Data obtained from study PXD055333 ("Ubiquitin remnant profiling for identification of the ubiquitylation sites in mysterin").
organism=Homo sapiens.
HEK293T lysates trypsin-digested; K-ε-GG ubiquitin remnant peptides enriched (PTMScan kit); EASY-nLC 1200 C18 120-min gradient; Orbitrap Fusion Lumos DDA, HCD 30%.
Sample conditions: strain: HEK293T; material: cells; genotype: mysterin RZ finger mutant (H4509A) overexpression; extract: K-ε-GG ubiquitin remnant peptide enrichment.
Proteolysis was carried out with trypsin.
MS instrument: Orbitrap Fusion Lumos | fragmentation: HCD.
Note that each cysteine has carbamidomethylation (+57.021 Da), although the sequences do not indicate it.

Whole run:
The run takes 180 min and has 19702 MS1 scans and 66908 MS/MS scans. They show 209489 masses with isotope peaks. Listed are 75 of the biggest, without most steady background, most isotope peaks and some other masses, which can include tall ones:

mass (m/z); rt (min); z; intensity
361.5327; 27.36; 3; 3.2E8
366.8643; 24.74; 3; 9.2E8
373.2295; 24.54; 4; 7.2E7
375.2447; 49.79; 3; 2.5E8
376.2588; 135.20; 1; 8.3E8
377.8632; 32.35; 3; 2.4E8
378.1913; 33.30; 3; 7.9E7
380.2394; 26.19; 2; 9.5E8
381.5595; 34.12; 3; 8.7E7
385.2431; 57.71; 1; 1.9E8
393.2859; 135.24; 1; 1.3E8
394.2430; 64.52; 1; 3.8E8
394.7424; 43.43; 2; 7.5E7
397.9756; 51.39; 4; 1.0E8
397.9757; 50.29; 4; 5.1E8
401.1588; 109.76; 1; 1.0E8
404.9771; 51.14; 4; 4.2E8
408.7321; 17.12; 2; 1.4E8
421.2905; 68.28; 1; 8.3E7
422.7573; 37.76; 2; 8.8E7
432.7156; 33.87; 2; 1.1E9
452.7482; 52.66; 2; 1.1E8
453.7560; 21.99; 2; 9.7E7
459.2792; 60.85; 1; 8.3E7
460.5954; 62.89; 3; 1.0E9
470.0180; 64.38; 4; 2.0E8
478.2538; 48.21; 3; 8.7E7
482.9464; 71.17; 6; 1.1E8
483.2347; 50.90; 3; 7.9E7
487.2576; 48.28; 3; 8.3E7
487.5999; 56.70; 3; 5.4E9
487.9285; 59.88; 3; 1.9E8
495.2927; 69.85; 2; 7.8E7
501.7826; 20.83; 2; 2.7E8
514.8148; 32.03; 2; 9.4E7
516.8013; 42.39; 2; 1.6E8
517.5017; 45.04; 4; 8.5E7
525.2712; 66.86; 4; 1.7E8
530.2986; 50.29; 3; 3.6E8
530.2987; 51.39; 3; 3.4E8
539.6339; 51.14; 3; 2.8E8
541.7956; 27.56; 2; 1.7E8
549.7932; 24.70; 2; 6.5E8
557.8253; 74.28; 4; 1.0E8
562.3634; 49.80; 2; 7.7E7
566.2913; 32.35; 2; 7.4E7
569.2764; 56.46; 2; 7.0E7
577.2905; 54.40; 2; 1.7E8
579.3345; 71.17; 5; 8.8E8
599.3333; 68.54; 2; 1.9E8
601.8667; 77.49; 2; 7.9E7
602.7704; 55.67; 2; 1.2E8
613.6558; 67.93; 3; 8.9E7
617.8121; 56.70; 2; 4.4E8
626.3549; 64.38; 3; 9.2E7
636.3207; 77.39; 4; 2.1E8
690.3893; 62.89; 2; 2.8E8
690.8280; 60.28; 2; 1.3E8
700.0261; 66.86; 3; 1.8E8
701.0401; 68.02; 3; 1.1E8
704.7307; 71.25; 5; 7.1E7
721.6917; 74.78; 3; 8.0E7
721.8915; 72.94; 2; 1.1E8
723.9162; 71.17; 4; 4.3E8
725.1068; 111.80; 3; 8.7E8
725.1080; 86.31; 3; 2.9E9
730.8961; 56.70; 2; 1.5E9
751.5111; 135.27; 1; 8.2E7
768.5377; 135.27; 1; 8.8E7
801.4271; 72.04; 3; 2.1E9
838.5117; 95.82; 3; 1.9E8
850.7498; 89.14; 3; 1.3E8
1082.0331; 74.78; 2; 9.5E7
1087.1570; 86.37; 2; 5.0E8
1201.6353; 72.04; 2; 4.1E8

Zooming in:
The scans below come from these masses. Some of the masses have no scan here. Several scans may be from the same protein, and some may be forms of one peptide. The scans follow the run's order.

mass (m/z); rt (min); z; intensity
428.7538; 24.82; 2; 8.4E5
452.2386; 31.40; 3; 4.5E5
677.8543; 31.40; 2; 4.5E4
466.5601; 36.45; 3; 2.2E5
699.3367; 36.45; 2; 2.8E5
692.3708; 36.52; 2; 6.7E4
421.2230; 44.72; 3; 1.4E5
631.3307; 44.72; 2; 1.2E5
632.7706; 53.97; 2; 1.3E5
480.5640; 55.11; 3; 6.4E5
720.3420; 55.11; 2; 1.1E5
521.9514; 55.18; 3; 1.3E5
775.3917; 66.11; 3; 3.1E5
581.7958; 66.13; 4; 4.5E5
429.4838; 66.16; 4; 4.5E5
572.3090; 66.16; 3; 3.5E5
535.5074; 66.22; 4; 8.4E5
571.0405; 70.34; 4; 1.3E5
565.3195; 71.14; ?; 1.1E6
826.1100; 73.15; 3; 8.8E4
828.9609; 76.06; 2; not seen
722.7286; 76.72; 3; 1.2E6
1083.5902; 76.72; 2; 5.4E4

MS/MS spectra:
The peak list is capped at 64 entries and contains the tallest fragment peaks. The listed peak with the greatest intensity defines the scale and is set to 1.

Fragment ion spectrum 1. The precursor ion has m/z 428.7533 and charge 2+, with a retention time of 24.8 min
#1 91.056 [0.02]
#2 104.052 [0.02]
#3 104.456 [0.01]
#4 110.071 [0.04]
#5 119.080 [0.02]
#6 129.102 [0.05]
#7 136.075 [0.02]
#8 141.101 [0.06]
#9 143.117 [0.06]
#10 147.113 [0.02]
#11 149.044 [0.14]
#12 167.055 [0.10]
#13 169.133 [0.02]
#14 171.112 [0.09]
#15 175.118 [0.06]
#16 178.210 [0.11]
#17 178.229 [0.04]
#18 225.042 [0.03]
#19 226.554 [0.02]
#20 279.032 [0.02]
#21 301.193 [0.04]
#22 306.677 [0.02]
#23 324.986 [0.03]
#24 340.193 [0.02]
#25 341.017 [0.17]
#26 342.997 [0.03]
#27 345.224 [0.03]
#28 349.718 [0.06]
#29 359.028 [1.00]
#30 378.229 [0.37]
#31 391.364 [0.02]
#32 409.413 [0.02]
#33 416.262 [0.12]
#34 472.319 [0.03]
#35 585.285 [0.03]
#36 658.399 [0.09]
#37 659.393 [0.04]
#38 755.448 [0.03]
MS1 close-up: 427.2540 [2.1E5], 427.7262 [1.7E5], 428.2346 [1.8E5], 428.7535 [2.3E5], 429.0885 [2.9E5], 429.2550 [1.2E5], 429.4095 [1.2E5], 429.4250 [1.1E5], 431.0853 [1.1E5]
Explained peaks: y1 +R (175.118); y3 +GI (345.224); y4 +A (416.262); y5 +K(gg) (658.399); y6 +P (755.448); y6^2 (378.229); a2 (171.112)
Assignment: TPK(gg)AGIR 90% / TPK(gg)AGLR 5%
I/L variants: identical fragment masses.
Protein: TRPM8 channel-associated factor 1 (TCAF1, Q9Y4C2) (or a close relative)

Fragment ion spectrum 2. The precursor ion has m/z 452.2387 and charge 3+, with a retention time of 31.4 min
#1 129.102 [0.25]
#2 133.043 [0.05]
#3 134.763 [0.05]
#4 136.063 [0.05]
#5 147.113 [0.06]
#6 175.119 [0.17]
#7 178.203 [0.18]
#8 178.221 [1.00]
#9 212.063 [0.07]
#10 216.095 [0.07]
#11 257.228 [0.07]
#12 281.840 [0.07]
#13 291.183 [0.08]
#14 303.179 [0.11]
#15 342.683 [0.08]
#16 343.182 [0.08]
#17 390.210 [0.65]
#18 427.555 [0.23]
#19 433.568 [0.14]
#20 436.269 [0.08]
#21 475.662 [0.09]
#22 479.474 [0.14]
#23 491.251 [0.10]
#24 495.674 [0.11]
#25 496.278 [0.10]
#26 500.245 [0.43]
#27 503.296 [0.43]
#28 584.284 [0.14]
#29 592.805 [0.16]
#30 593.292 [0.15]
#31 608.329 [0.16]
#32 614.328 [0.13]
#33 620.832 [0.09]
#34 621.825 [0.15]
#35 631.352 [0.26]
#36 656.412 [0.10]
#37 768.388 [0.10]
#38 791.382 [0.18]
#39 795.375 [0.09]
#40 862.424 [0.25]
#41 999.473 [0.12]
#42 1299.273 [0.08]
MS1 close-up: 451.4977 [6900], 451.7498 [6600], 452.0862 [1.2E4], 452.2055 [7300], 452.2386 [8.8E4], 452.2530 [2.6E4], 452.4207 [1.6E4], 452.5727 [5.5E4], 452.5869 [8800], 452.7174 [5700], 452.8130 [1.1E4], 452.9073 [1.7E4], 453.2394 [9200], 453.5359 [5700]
Explained peaks: y1 +R (175.119); y2 +Q (303.179); y3 +S (390.210); y4 +L (503.296); y5 +Q (631.352); y6 +C (791.382); y7 +A (862.424); y8 +H (999.473); y8^2 (500.245); y5-NH3 (614.328); imm. C(cam) (133.043)
Assignment: IK(gg)HACQLSQR 99%
Protein: Pyridoxal-dependent decarboxylase domain-containing protein 1 (PDXDC1, Q6P996)

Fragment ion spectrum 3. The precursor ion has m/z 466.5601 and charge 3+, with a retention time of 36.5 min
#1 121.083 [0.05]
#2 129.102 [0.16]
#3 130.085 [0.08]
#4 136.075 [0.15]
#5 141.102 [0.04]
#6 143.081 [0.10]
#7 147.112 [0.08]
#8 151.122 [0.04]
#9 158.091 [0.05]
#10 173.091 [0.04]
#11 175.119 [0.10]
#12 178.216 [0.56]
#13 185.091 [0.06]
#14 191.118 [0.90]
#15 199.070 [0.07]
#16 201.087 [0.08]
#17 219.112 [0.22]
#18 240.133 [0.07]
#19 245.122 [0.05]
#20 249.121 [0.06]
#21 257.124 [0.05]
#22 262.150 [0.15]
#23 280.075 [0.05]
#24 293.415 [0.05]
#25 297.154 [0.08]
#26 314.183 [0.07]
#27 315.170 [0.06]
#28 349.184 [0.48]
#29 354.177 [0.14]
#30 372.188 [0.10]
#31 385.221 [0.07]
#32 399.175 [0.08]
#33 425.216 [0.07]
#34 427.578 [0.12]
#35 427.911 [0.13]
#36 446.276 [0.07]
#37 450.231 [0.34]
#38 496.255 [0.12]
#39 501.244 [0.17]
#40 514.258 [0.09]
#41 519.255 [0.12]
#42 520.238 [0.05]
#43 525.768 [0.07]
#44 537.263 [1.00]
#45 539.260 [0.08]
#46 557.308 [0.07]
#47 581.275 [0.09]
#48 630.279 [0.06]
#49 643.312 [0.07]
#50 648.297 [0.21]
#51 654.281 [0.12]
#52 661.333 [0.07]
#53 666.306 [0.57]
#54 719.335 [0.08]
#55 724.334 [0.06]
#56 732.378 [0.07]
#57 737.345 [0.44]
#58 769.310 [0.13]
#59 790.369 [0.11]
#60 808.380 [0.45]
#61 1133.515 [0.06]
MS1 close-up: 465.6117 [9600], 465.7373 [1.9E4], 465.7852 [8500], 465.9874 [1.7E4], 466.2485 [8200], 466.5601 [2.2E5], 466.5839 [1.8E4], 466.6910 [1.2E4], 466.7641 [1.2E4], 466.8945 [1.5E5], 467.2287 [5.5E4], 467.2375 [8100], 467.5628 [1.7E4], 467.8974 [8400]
Explained peaks: y1 +R (175.119); y2 +S (262.150); y3 +S (349.184); y4 +T (450.231); y5 +S (537.263); y6 +E (666.306); y7 +A (737.345); y8 +A (808.380); y9^2 +K(gg) (525.768); b2 +AF (219.112); b5 +EK(gg)A (661.333); b6 +A (732.378); y1-NH3 (158.091); y2-NH3 (245.122); y5-H2O (519.255); y5-NH3 (520.238); y6-H2O (648.297); y7-H2O (719.335); y8-H2O (790.369); y10-H2O^2 (581.275); b5-H2O (643.312); a2 (191.118); internal-AA (143.081); internal-AE-CO (173.091); internal-AE (201.087); internal-K(gg)A (314.183); internal-EK(gg)-H2O (354.177); internal-EK(gg) (372.188); internal-K(gg)AA (385.221)
Assignment: AFEK(gg)AAESTSSR 99%
Protein: Cell division control protein 45 homolog (CDC45, O75419)

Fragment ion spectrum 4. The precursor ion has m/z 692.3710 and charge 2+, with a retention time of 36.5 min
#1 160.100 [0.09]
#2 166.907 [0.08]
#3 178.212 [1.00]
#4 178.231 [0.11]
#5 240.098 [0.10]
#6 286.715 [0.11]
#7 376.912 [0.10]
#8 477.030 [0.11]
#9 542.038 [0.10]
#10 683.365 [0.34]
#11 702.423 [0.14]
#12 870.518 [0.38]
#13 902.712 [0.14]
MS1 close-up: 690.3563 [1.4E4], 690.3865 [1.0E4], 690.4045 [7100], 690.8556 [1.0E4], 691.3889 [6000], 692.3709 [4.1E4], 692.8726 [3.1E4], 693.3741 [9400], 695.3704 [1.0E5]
Explained peaks: y5 (702.423); y7 +PA (870.518); b2-NH3 (240.098); precursor-H2O^2 (683.365)
Assignment: QQEQPAATK(gg)IR 60% / anything else 40%
Protein: Replication factor C subunit 5 (RFC5, P40937), if the peptide is right

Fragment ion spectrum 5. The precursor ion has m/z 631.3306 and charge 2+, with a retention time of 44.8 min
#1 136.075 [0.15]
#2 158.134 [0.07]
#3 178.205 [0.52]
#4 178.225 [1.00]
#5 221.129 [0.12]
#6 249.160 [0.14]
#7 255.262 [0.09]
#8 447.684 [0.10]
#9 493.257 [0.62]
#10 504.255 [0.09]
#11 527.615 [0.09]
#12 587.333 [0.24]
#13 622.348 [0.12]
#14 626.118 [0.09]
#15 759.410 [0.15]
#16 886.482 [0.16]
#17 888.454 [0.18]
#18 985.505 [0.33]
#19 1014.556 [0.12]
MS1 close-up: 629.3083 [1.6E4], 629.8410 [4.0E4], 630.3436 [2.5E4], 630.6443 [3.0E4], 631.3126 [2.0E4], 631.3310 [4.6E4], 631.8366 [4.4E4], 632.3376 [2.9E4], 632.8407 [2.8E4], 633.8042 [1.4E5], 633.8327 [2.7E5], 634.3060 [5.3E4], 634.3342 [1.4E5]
Explained peaks: y5 (759.410); y6 +E (888.454); y7 +P (985.505); y7^2 (493.257); a2 (249.160); imm. Y (136.075)
Assignment: YLPENDLK(gg)R 90%
Protein: Serine/threonine-protein phosphatase 6 catalytic subunit (PPP6C, O00743)

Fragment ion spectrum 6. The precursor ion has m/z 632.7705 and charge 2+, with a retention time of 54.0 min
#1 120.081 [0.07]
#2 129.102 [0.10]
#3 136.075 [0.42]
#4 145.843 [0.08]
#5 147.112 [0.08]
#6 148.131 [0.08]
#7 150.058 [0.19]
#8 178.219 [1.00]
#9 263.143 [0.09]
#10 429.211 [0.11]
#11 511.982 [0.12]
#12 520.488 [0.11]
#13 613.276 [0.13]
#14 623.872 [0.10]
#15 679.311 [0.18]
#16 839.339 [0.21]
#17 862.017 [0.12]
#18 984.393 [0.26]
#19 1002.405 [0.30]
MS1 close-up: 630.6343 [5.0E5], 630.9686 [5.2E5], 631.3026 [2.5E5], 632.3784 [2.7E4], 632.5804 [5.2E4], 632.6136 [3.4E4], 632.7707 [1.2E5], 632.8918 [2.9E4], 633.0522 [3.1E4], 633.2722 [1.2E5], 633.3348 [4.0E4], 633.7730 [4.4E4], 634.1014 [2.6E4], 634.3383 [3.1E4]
Explained peaks: y1 +M (150.058); y2 +I (263.143); b6 (839.339); b7 +Y (1002.405); b7-H2O (984.393); imm. Y (136.075)
Assignment: YCK(gg)DGTYIM 90%
Protein: Proton-coupled zinc antiporter SLC30A5 (SLC30A5, Q8TAD4)

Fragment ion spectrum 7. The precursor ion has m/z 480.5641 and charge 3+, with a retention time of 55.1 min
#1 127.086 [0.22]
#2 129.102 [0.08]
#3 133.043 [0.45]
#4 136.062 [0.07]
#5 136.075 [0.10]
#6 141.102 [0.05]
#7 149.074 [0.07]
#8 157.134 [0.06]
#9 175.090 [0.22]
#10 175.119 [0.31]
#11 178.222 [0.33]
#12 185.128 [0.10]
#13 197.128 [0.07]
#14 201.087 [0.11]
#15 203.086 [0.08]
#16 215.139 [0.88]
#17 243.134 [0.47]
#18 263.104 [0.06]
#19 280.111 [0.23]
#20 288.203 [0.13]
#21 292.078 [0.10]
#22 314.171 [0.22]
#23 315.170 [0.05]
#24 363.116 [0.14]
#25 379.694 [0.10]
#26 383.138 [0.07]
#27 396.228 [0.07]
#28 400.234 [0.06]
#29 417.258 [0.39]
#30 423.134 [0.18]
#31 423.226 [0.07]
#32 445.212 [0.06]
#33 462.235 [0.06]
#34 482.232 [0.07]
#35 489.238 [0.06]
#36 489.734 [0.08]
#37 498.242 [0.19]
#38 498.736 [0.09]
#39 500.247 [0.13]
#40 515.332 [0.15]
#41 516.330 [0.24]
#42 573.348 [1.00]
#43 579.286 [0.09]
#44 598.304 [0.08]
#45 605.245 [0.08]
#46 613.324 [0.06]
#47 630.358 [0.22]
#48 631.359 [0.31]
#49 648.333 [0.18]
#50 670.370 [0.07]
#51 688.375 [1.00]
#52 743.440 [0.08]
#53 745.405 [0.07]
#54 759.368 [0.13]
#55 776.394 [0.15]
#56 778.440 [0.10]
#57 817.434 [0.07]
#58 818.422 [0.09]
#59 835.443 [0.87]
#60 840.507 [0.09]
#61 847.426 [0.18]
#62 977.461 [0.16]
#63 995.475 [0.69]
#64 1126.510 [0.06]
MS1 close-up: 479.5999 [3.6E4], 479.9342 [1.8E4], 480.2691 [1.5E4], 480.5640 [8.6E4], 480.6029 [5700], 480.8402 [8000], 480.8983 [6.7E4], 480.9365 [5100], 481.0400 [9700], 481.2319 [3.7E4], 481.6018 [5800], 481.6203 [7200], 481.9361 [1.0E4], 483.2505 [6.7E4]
Explained peaks: y1 +R (175.119); y2 +K(gg) (417.258); y3 +V (516.330); y4 +G (573.348); y5 +D (688.375); y6 +F (835.443); y7 +C (995.475); y7^2 (498.242); y8 +M (1126.510); b2 +LE (243.134); b3 +A (314.171); b4 +M (445.212); b5 +C (605.245); y2-NH3 (400.234); y5-H2O (670.370); y6-H2O (817.434); y6-NH3 (818.422); y7-H2O (977.461); y7-H2O^2 (489.238); y7-NH3^2 (489.734); a2 (215.139); internal-AM-CO (175.090); internal-EA (201.087); internal-AM (203.086); internal-FD (263.104); internal-MC (292.078); internal-AMC (363.116); internal-CFD (423.134); imm. C(cam) (133.043)
Assignment: LEAMCFDGVK(gg)R 99%
Protein: Eukaryotic translation initiation factor 1A, X-chromosomal (EIF1AX, P47813)

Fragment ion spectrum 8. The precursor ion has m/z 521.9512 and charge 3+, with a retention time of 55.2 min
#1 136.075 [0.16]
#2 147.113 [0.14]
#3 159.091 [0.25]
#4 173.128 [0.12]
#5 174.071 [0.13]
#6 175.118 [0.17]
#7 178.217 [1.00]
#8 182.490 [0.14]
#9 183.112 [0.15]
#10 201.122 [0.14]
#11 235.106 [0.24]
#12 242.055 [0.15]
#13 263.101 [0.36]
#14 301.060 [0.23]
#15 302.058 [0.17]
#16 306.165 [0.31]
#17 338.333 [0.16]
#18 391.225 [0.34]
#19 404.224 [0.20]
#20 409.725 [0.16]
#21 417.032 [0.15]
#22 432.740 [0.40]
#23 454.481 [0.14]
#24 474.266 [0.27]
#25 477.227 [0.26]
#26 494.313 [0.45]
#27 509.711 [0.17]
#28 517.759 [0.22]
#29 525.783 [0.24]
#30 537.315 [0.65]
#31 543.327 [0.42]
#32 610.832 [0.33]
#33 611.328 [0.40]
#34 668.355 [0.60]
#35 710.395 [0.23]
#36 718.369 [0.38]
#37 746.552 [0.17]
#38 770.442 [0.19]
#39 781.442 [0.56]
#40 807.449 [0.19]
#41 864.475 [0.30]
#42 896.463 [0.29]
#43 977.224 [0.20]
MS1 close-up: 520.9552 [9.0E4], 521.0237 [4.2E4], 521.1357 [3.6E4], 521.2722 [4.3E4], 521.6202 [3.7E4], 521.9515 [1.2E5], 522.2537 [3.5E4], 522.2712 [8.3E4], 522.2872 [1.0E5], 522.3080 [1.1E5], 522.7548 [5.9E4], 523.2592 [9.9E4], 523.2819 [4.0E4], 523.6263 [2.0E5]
Explained peaks: y1 +R (175.118); y4 +ELG (474.266); y5 +H (611.328); y5^2 (306.165); y6 +V (710.395); y7 +P (807.449); y7^2 (404.224); y8 +G (864.475); y8^2 (432.740); y9^2 +W (525.783); y11^2 +GL (610.832); imm. W (159.091)
Assignment: TK(gg)GLWGPVHELGR 99%
Protein: TRPM8 channel-associated factor 1 (TCAF1, Q9Y4C2)

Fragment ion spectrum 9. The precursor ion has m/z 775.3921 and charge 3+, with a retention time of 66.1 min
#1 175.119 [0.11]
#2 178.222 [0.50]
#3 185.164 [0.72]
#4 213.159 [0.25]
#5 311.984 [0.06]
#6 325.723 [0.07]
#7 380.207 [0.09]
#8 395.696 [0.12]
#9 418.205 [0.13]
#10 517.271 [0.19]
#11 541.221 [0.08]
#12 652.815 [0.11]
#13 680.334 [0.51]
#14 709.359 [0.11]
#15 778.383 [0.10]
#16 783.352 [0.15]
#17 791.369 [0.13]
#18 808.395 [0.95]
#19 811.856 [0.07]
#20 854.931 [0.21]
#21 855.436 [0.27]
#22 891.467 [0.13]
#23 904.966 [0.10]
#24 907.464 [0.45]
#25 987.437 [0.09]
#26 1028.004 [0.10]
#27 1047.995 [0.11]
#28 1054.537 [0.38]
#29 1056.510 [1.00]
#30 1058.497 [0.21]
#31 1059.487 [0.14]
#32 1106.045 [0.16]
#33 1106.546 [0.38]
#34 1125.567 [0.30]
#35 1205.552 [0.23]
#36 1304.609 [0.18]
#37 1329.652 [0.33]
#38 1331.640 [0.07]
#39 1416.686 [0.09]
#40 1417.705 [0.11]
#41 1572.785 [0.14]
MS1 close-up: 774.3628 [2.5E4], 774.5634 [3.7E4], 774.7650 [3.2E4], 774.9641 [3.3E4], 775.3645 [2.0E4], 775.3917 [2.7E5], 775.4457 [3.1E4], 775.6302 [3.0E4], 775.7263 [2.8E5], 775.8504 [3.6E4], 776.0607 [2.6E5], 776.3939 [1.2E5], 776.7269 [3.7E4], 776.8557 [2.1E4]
Explained peaks: y1 +R (175.119); y3 +NE (418.205); y4 +V (517.271); y5 +Y (680.334); y6 +Q (808.395); y7 +V (907.464); y8 +F (1054.537); y9 +A (1125.567); y11 +GF (1329.652); y13^2 +HK(gg) (854.931); y16^2 +CSV (1028.004); y17^2 +G (1056.510); y18^2 +V (1106.045); b2 +IV (213.159); b12 (1417.705); b12^2 (709.359); y6-NH3 (791.369); y6-H2O^2 (395.696); y17-NH3^2 (1047.995); a2 (185.164); internal-HK(gg) (380.207); y13^2 13C (855.436); y18^2 13C (1106.546)
Assignment: IVGCSVHK(gg)GFAFVQYVNER 99%
Protein: Heterogeneous nuclear ribonucleoproteins C1/C2 (HNRNPC, P07910)

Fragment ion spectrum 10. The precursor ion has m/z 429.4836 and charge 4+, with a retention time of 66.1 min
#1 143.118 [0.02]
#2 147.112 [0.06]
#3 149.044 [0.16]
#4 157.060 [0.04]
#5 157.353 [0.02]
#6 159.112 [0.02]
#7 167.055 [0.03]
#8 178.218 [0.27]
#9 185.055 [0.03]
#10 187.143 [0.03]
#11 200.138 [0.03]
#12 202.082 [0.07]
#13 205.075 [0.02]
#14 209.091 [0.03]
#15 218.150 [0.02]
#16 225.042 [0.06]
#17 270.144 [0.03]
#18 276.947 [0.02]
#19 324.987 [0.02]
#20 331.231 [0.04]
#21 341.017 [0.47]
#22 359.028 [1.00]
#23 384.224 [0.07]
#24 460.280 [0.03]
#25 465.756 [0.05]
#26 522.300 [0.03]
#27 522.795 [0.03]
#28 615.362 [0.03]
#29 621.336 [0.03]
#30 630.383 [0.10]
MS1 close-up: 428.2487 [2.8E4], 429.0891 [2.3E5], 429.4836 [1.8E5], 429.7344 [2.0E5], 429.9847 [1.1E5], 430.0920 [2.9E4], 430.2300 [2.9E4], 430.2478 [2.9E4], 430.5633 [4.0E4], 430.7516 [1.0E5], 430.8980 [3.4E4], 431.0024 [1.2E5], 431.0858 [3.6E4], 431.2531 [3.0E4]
Explained peaks: y1 +K (147.112); y2 +A (218.150); y3 +L (331.231); y4 +E (460.280); y6 +GL (630.383); y7^2 +H (384.224); y8^2 +Y (465.756); y9^2 +L (522.300); b2 +SN (202.082); y2-H2O (200.138); b2-NH3 (185.055)
Assignment: SNLDK(gg)LYHGLELAK 99%
Protein: Cell division control protein 45 homolog (CDC45, O75419)

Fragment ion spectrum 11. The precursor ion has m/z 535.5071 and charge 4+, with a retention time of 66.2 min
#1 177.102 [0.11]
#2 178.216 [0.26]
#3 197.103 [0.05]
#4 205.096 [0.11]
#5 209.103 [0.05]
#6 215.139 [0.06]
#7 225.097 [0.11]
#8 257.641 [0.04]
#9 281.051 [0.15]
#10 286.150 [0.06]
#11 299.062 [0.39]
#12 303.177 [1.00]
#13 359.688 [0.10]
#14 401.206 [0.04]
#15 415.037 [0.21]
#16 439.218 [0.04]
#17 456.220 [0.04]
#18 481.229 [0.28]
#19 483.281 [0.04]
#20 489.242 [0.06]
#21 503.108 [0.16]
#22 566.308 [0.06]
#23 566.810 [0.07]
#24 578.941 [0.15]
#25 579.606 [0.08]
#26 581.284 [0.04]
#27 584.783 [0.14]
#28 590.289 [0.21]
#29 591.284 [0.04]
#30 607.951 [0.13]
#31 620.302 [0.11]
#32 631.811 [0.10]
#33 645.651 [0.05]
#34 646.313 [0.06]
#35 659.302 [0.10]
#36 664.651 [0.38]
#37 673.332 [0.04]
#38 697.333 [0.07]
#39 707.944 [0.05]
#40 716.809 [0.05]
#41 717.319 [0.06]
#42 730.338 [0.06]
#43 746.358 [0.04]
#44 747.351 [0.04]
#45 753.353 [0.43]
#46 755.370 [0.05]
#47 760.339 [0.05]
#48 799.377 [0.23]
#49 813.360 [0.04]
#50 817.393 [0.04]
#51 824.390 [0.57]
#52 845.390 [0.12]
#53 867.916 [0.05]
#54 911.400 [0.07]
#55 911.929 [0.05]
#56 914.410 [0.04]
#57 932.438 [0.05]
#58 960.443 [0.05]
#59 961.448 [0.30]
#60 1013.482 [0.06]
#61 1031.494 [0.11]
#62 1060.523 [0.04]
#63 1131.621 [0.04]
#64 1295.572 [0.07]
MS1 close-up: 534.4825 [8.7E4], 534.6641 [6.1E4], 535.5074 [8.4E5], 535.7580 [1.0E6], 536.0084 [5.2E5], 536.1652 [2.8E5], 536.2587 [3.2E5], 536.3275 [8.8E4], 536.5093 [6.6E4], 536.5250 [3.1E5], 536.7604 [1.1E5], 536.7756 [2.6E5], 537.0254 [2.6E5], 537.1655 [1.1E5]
Explained peaks: y5 (581.284); b7 (760.339); b9 +PR (1013.482); b13^2 (730.338); b17^2 (932.438); y4-NH3 (401.206)
Assignment: IGGSERCPRCSQAVYAAEK 35% / anything else 65%
Protein: Cysteine and glycine-rich protein 1 (CSRP1, P21291), if the peptide is right

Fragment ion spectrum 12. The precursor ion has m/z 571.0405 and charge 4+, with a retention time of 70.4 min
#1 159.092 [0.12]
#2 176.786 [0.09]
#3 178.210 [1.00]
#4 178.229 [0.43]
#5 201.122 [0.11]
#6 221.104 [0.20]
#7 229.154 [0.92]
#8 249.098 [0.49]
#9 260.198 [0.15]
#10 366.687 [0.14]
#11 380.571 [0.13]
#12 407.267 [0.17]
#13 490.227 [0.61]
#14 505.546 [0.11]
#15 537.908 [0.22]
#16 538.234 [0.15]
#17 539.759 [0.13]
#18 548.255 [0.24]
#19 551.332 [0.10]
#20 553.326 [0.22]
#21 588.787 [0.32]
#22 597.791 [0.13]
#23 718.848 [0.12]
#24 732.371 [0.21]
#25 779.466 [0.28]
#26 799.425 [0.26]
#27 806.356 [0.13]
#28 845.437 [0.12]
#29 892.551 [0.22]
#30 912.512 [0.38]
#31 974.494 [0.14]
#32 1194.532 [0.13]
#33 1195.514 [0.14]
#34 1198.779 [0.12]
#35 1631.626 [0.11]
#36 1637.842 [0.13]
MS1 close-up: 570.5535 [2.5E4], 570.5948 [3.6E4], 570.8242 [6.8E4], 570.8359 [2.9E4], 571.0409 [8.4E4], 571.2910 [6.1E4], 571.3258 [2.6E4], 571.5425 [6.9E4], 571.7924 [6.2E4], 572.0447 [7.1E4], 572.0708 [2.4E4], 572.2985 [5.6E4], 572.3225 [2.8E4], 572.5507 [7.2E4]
Explained peaks: y4 (490.227); y5 +K(gg) (732.371); y5^2 (366.687); y6 +L (845.437); y7 +E (974.494); b9^2 (548.255); b10^2 +V (597.791); b12^2 +IE (718.848); b10-H2O^2 (588.787)
Assignment: MLHNHFDLSVIELK(gg)AEDR 90%
Protein: Cell division control protein 45 homolog (CDC45, O75419)

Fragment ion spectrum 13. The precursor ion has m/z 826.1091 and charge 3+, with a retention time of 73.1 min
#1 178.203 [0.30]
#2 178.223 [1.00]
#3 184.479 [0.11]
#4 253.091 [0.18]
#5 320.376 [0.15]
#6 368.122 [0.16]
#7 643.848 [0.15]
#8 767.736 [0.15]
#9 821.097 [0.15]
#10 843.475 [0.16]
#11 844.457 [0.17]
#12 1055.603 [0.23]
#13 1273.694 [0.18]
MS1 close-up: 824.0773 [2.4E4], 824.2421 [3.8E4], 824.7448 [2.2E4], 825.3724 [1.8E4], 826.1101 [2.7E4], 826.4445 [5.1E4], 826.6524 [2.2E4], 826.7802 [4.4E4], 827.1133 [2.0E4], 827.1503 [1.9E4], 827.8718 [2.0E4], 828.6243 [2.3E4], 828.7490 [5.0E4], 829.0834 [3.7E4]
Explained peaks: y6 (843.475); y10 (1273.694); b2 +HD (253.091); b3 +D (368.122); b13-H2O^2 (643.848)
Assignment: HDDPALTLVAGLTSNKPTDK(gg)LR 55% / anything else 45%
Protein: Pyridoxal-dependent decarboxylase domain-containing protein 1 (PDXDC1, Q6P996), if the peptide is right

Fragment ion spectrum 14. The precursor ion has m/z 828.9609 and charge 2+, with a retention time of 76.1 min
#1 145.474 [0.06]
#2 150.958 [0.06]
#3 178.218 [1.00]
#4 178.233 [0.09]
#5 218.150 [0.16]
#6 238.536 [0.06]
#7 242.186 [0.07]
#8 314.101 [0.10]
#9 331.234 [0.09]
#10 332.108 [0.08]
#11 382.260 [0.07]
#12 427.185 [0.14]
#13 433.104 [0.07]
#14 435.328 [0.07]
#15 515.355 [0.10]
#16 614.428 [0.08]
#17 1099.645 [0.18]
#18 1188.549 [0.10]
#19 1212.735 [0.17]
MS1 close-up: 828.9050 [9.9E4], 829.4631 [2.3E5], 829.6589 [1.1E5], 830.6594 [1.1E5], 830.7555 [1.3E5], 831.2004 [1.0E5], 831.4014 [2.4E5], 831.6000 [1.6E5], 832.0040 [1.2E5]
Explained peaks: y2 +KA (218.150); y3 +L (331.234); y5 +AL (515.355); y6 +V (614.428); y9 +DQK(gg) (1099.645); y10 +L (1212.735); b3 +EDS (332.108); b3-H2O (314.101); b4-H2O (427.185)
Assignment: EDSILDQK(gg)VALLKA 99%
Protein: Sodium-independent sulfate anion transporter (SLC26A11, Q86WA9)

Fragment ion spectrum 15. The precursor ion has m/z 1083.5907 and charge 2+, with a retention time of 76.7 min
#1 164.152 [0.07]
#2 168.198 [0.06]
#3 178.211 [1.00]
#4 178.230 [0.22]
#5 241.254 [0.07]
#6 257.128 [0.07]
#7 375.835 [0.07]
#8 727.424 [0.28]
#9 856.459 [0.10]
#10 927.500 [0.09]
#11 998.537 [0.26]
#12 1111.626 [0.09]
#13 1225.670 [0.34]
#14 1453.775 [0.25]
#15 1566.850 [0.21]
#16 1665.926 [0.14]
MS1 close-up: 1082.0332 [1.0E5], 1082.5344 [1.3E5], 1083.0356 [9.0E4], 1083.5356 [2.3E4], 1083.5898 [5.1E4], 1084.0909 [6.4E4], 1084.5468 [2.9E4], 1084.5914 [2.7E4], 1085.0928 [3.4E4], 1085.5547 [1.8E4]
Explained peaks: y5 (727.424); y6 +E (856.459); y7 +A (927.500); y8 +A (998.537); y9 +L (1111.626); y10 +N (1225.670); y12 +DI (1453.775); y13 +L (1566.850); y14 +V (1665.926)
Assignment: MIAGQVLDINLAAEPK(gg)VNR 99%
Protein: Heterogeneous nuclear ribonucleoproteins C1/C2 (HNRNPC, P07910)

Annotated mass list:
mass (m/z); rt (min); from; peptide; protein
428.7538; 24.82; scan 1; TPK(gg)AGIR; TCAF1 (or a close relative)
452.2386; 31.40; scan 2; IK(gg)HACQLSQR; PDXDC1
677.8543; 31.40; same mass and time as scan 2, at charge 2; IK(gg)HACQLSQR; PDXDC1
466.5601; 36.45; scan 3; AFEK(gg)AAESTSSR; CDC45
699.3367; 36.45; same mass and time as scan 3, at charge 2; AFEK(gg)AAESTSSR; CDC45
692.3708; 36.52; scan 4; QQEQPAATK(gg)IR (uncertain); RFC5, if the peptide is right
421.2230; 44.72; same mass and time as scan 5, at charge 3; YLPENDLK(gg)R; PPP6C
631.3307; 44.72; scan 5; YLPENDLK(gg)R; PPP6C
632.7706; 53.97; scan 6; YCK(gg)DGTYIM; SLC30A5
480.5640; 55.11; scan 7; LEAMCFDGVK(gg)R; EIF1AX
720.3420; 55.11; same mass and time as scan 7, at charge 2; LEAMCFDGVK(gg)R; EIF1AX
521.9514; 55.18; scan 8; TK(gg)GLWGPVHELGR; TCAF1
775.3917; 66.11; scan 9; IVGCSVHK(gg)GFAFVQYVNER; HNRNPC
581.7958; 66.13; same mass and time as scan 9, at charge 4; IVGCSVHK(gg)GFAFVQYVNER; HNRNPC
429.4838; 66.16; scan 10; SNLDK(gg)LYHGLELAK; CDC45
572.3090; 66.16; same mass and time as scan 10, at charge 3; SNLDK(gg)LYHGLELAK; CDC45
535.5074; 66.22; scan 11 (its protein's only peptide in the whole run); IGGSERCPRCSQAVYAAEK (only a guess); CSRP1, if the peptide is right (rests on one peptide)
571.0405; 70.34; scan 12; MLHNHFDLSVIELK(gg)AEDR; CDC45
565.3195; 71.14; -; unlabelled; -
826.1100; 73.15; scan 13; HDDPALTLVAGLTSNKPTDK(gg)LR (uncertain); PDXDC1, if the peptide is right
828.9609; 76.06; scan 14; EDSILDQK(gg)VALLKA; SLC26A11
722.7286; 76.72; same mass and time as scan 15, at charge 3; MIAGQVLDINLAAEPK(gg)VNR; HNRNPC
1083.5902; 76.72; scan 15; MIAGQVLDINLAAEPK(gg)VNR; HNRNPC

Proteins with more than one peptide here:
- Scans 1 and 8: 2 peptides of TRPM8 channel-associated factor 1 (TCAF1, Q9Y4C2). These scans cover residues 404-410 and 749-761 of its 921 residues. 1 of the peptides could also come from a close relative.
- Scans 3, 10 and 12: 3 peptides of Cell division control protein 45 homolog (CDC45, O75419). These scans cover residues 407-420 and 525-554 of its 566 residues.
- Scans 9 and 15: 2 peptides of Heterogeneous nuclear ribonucleoproteins C1/C2 (HNRNPC, P07910). These scans cover residues 43-61 and 74-92 of its 306 residues.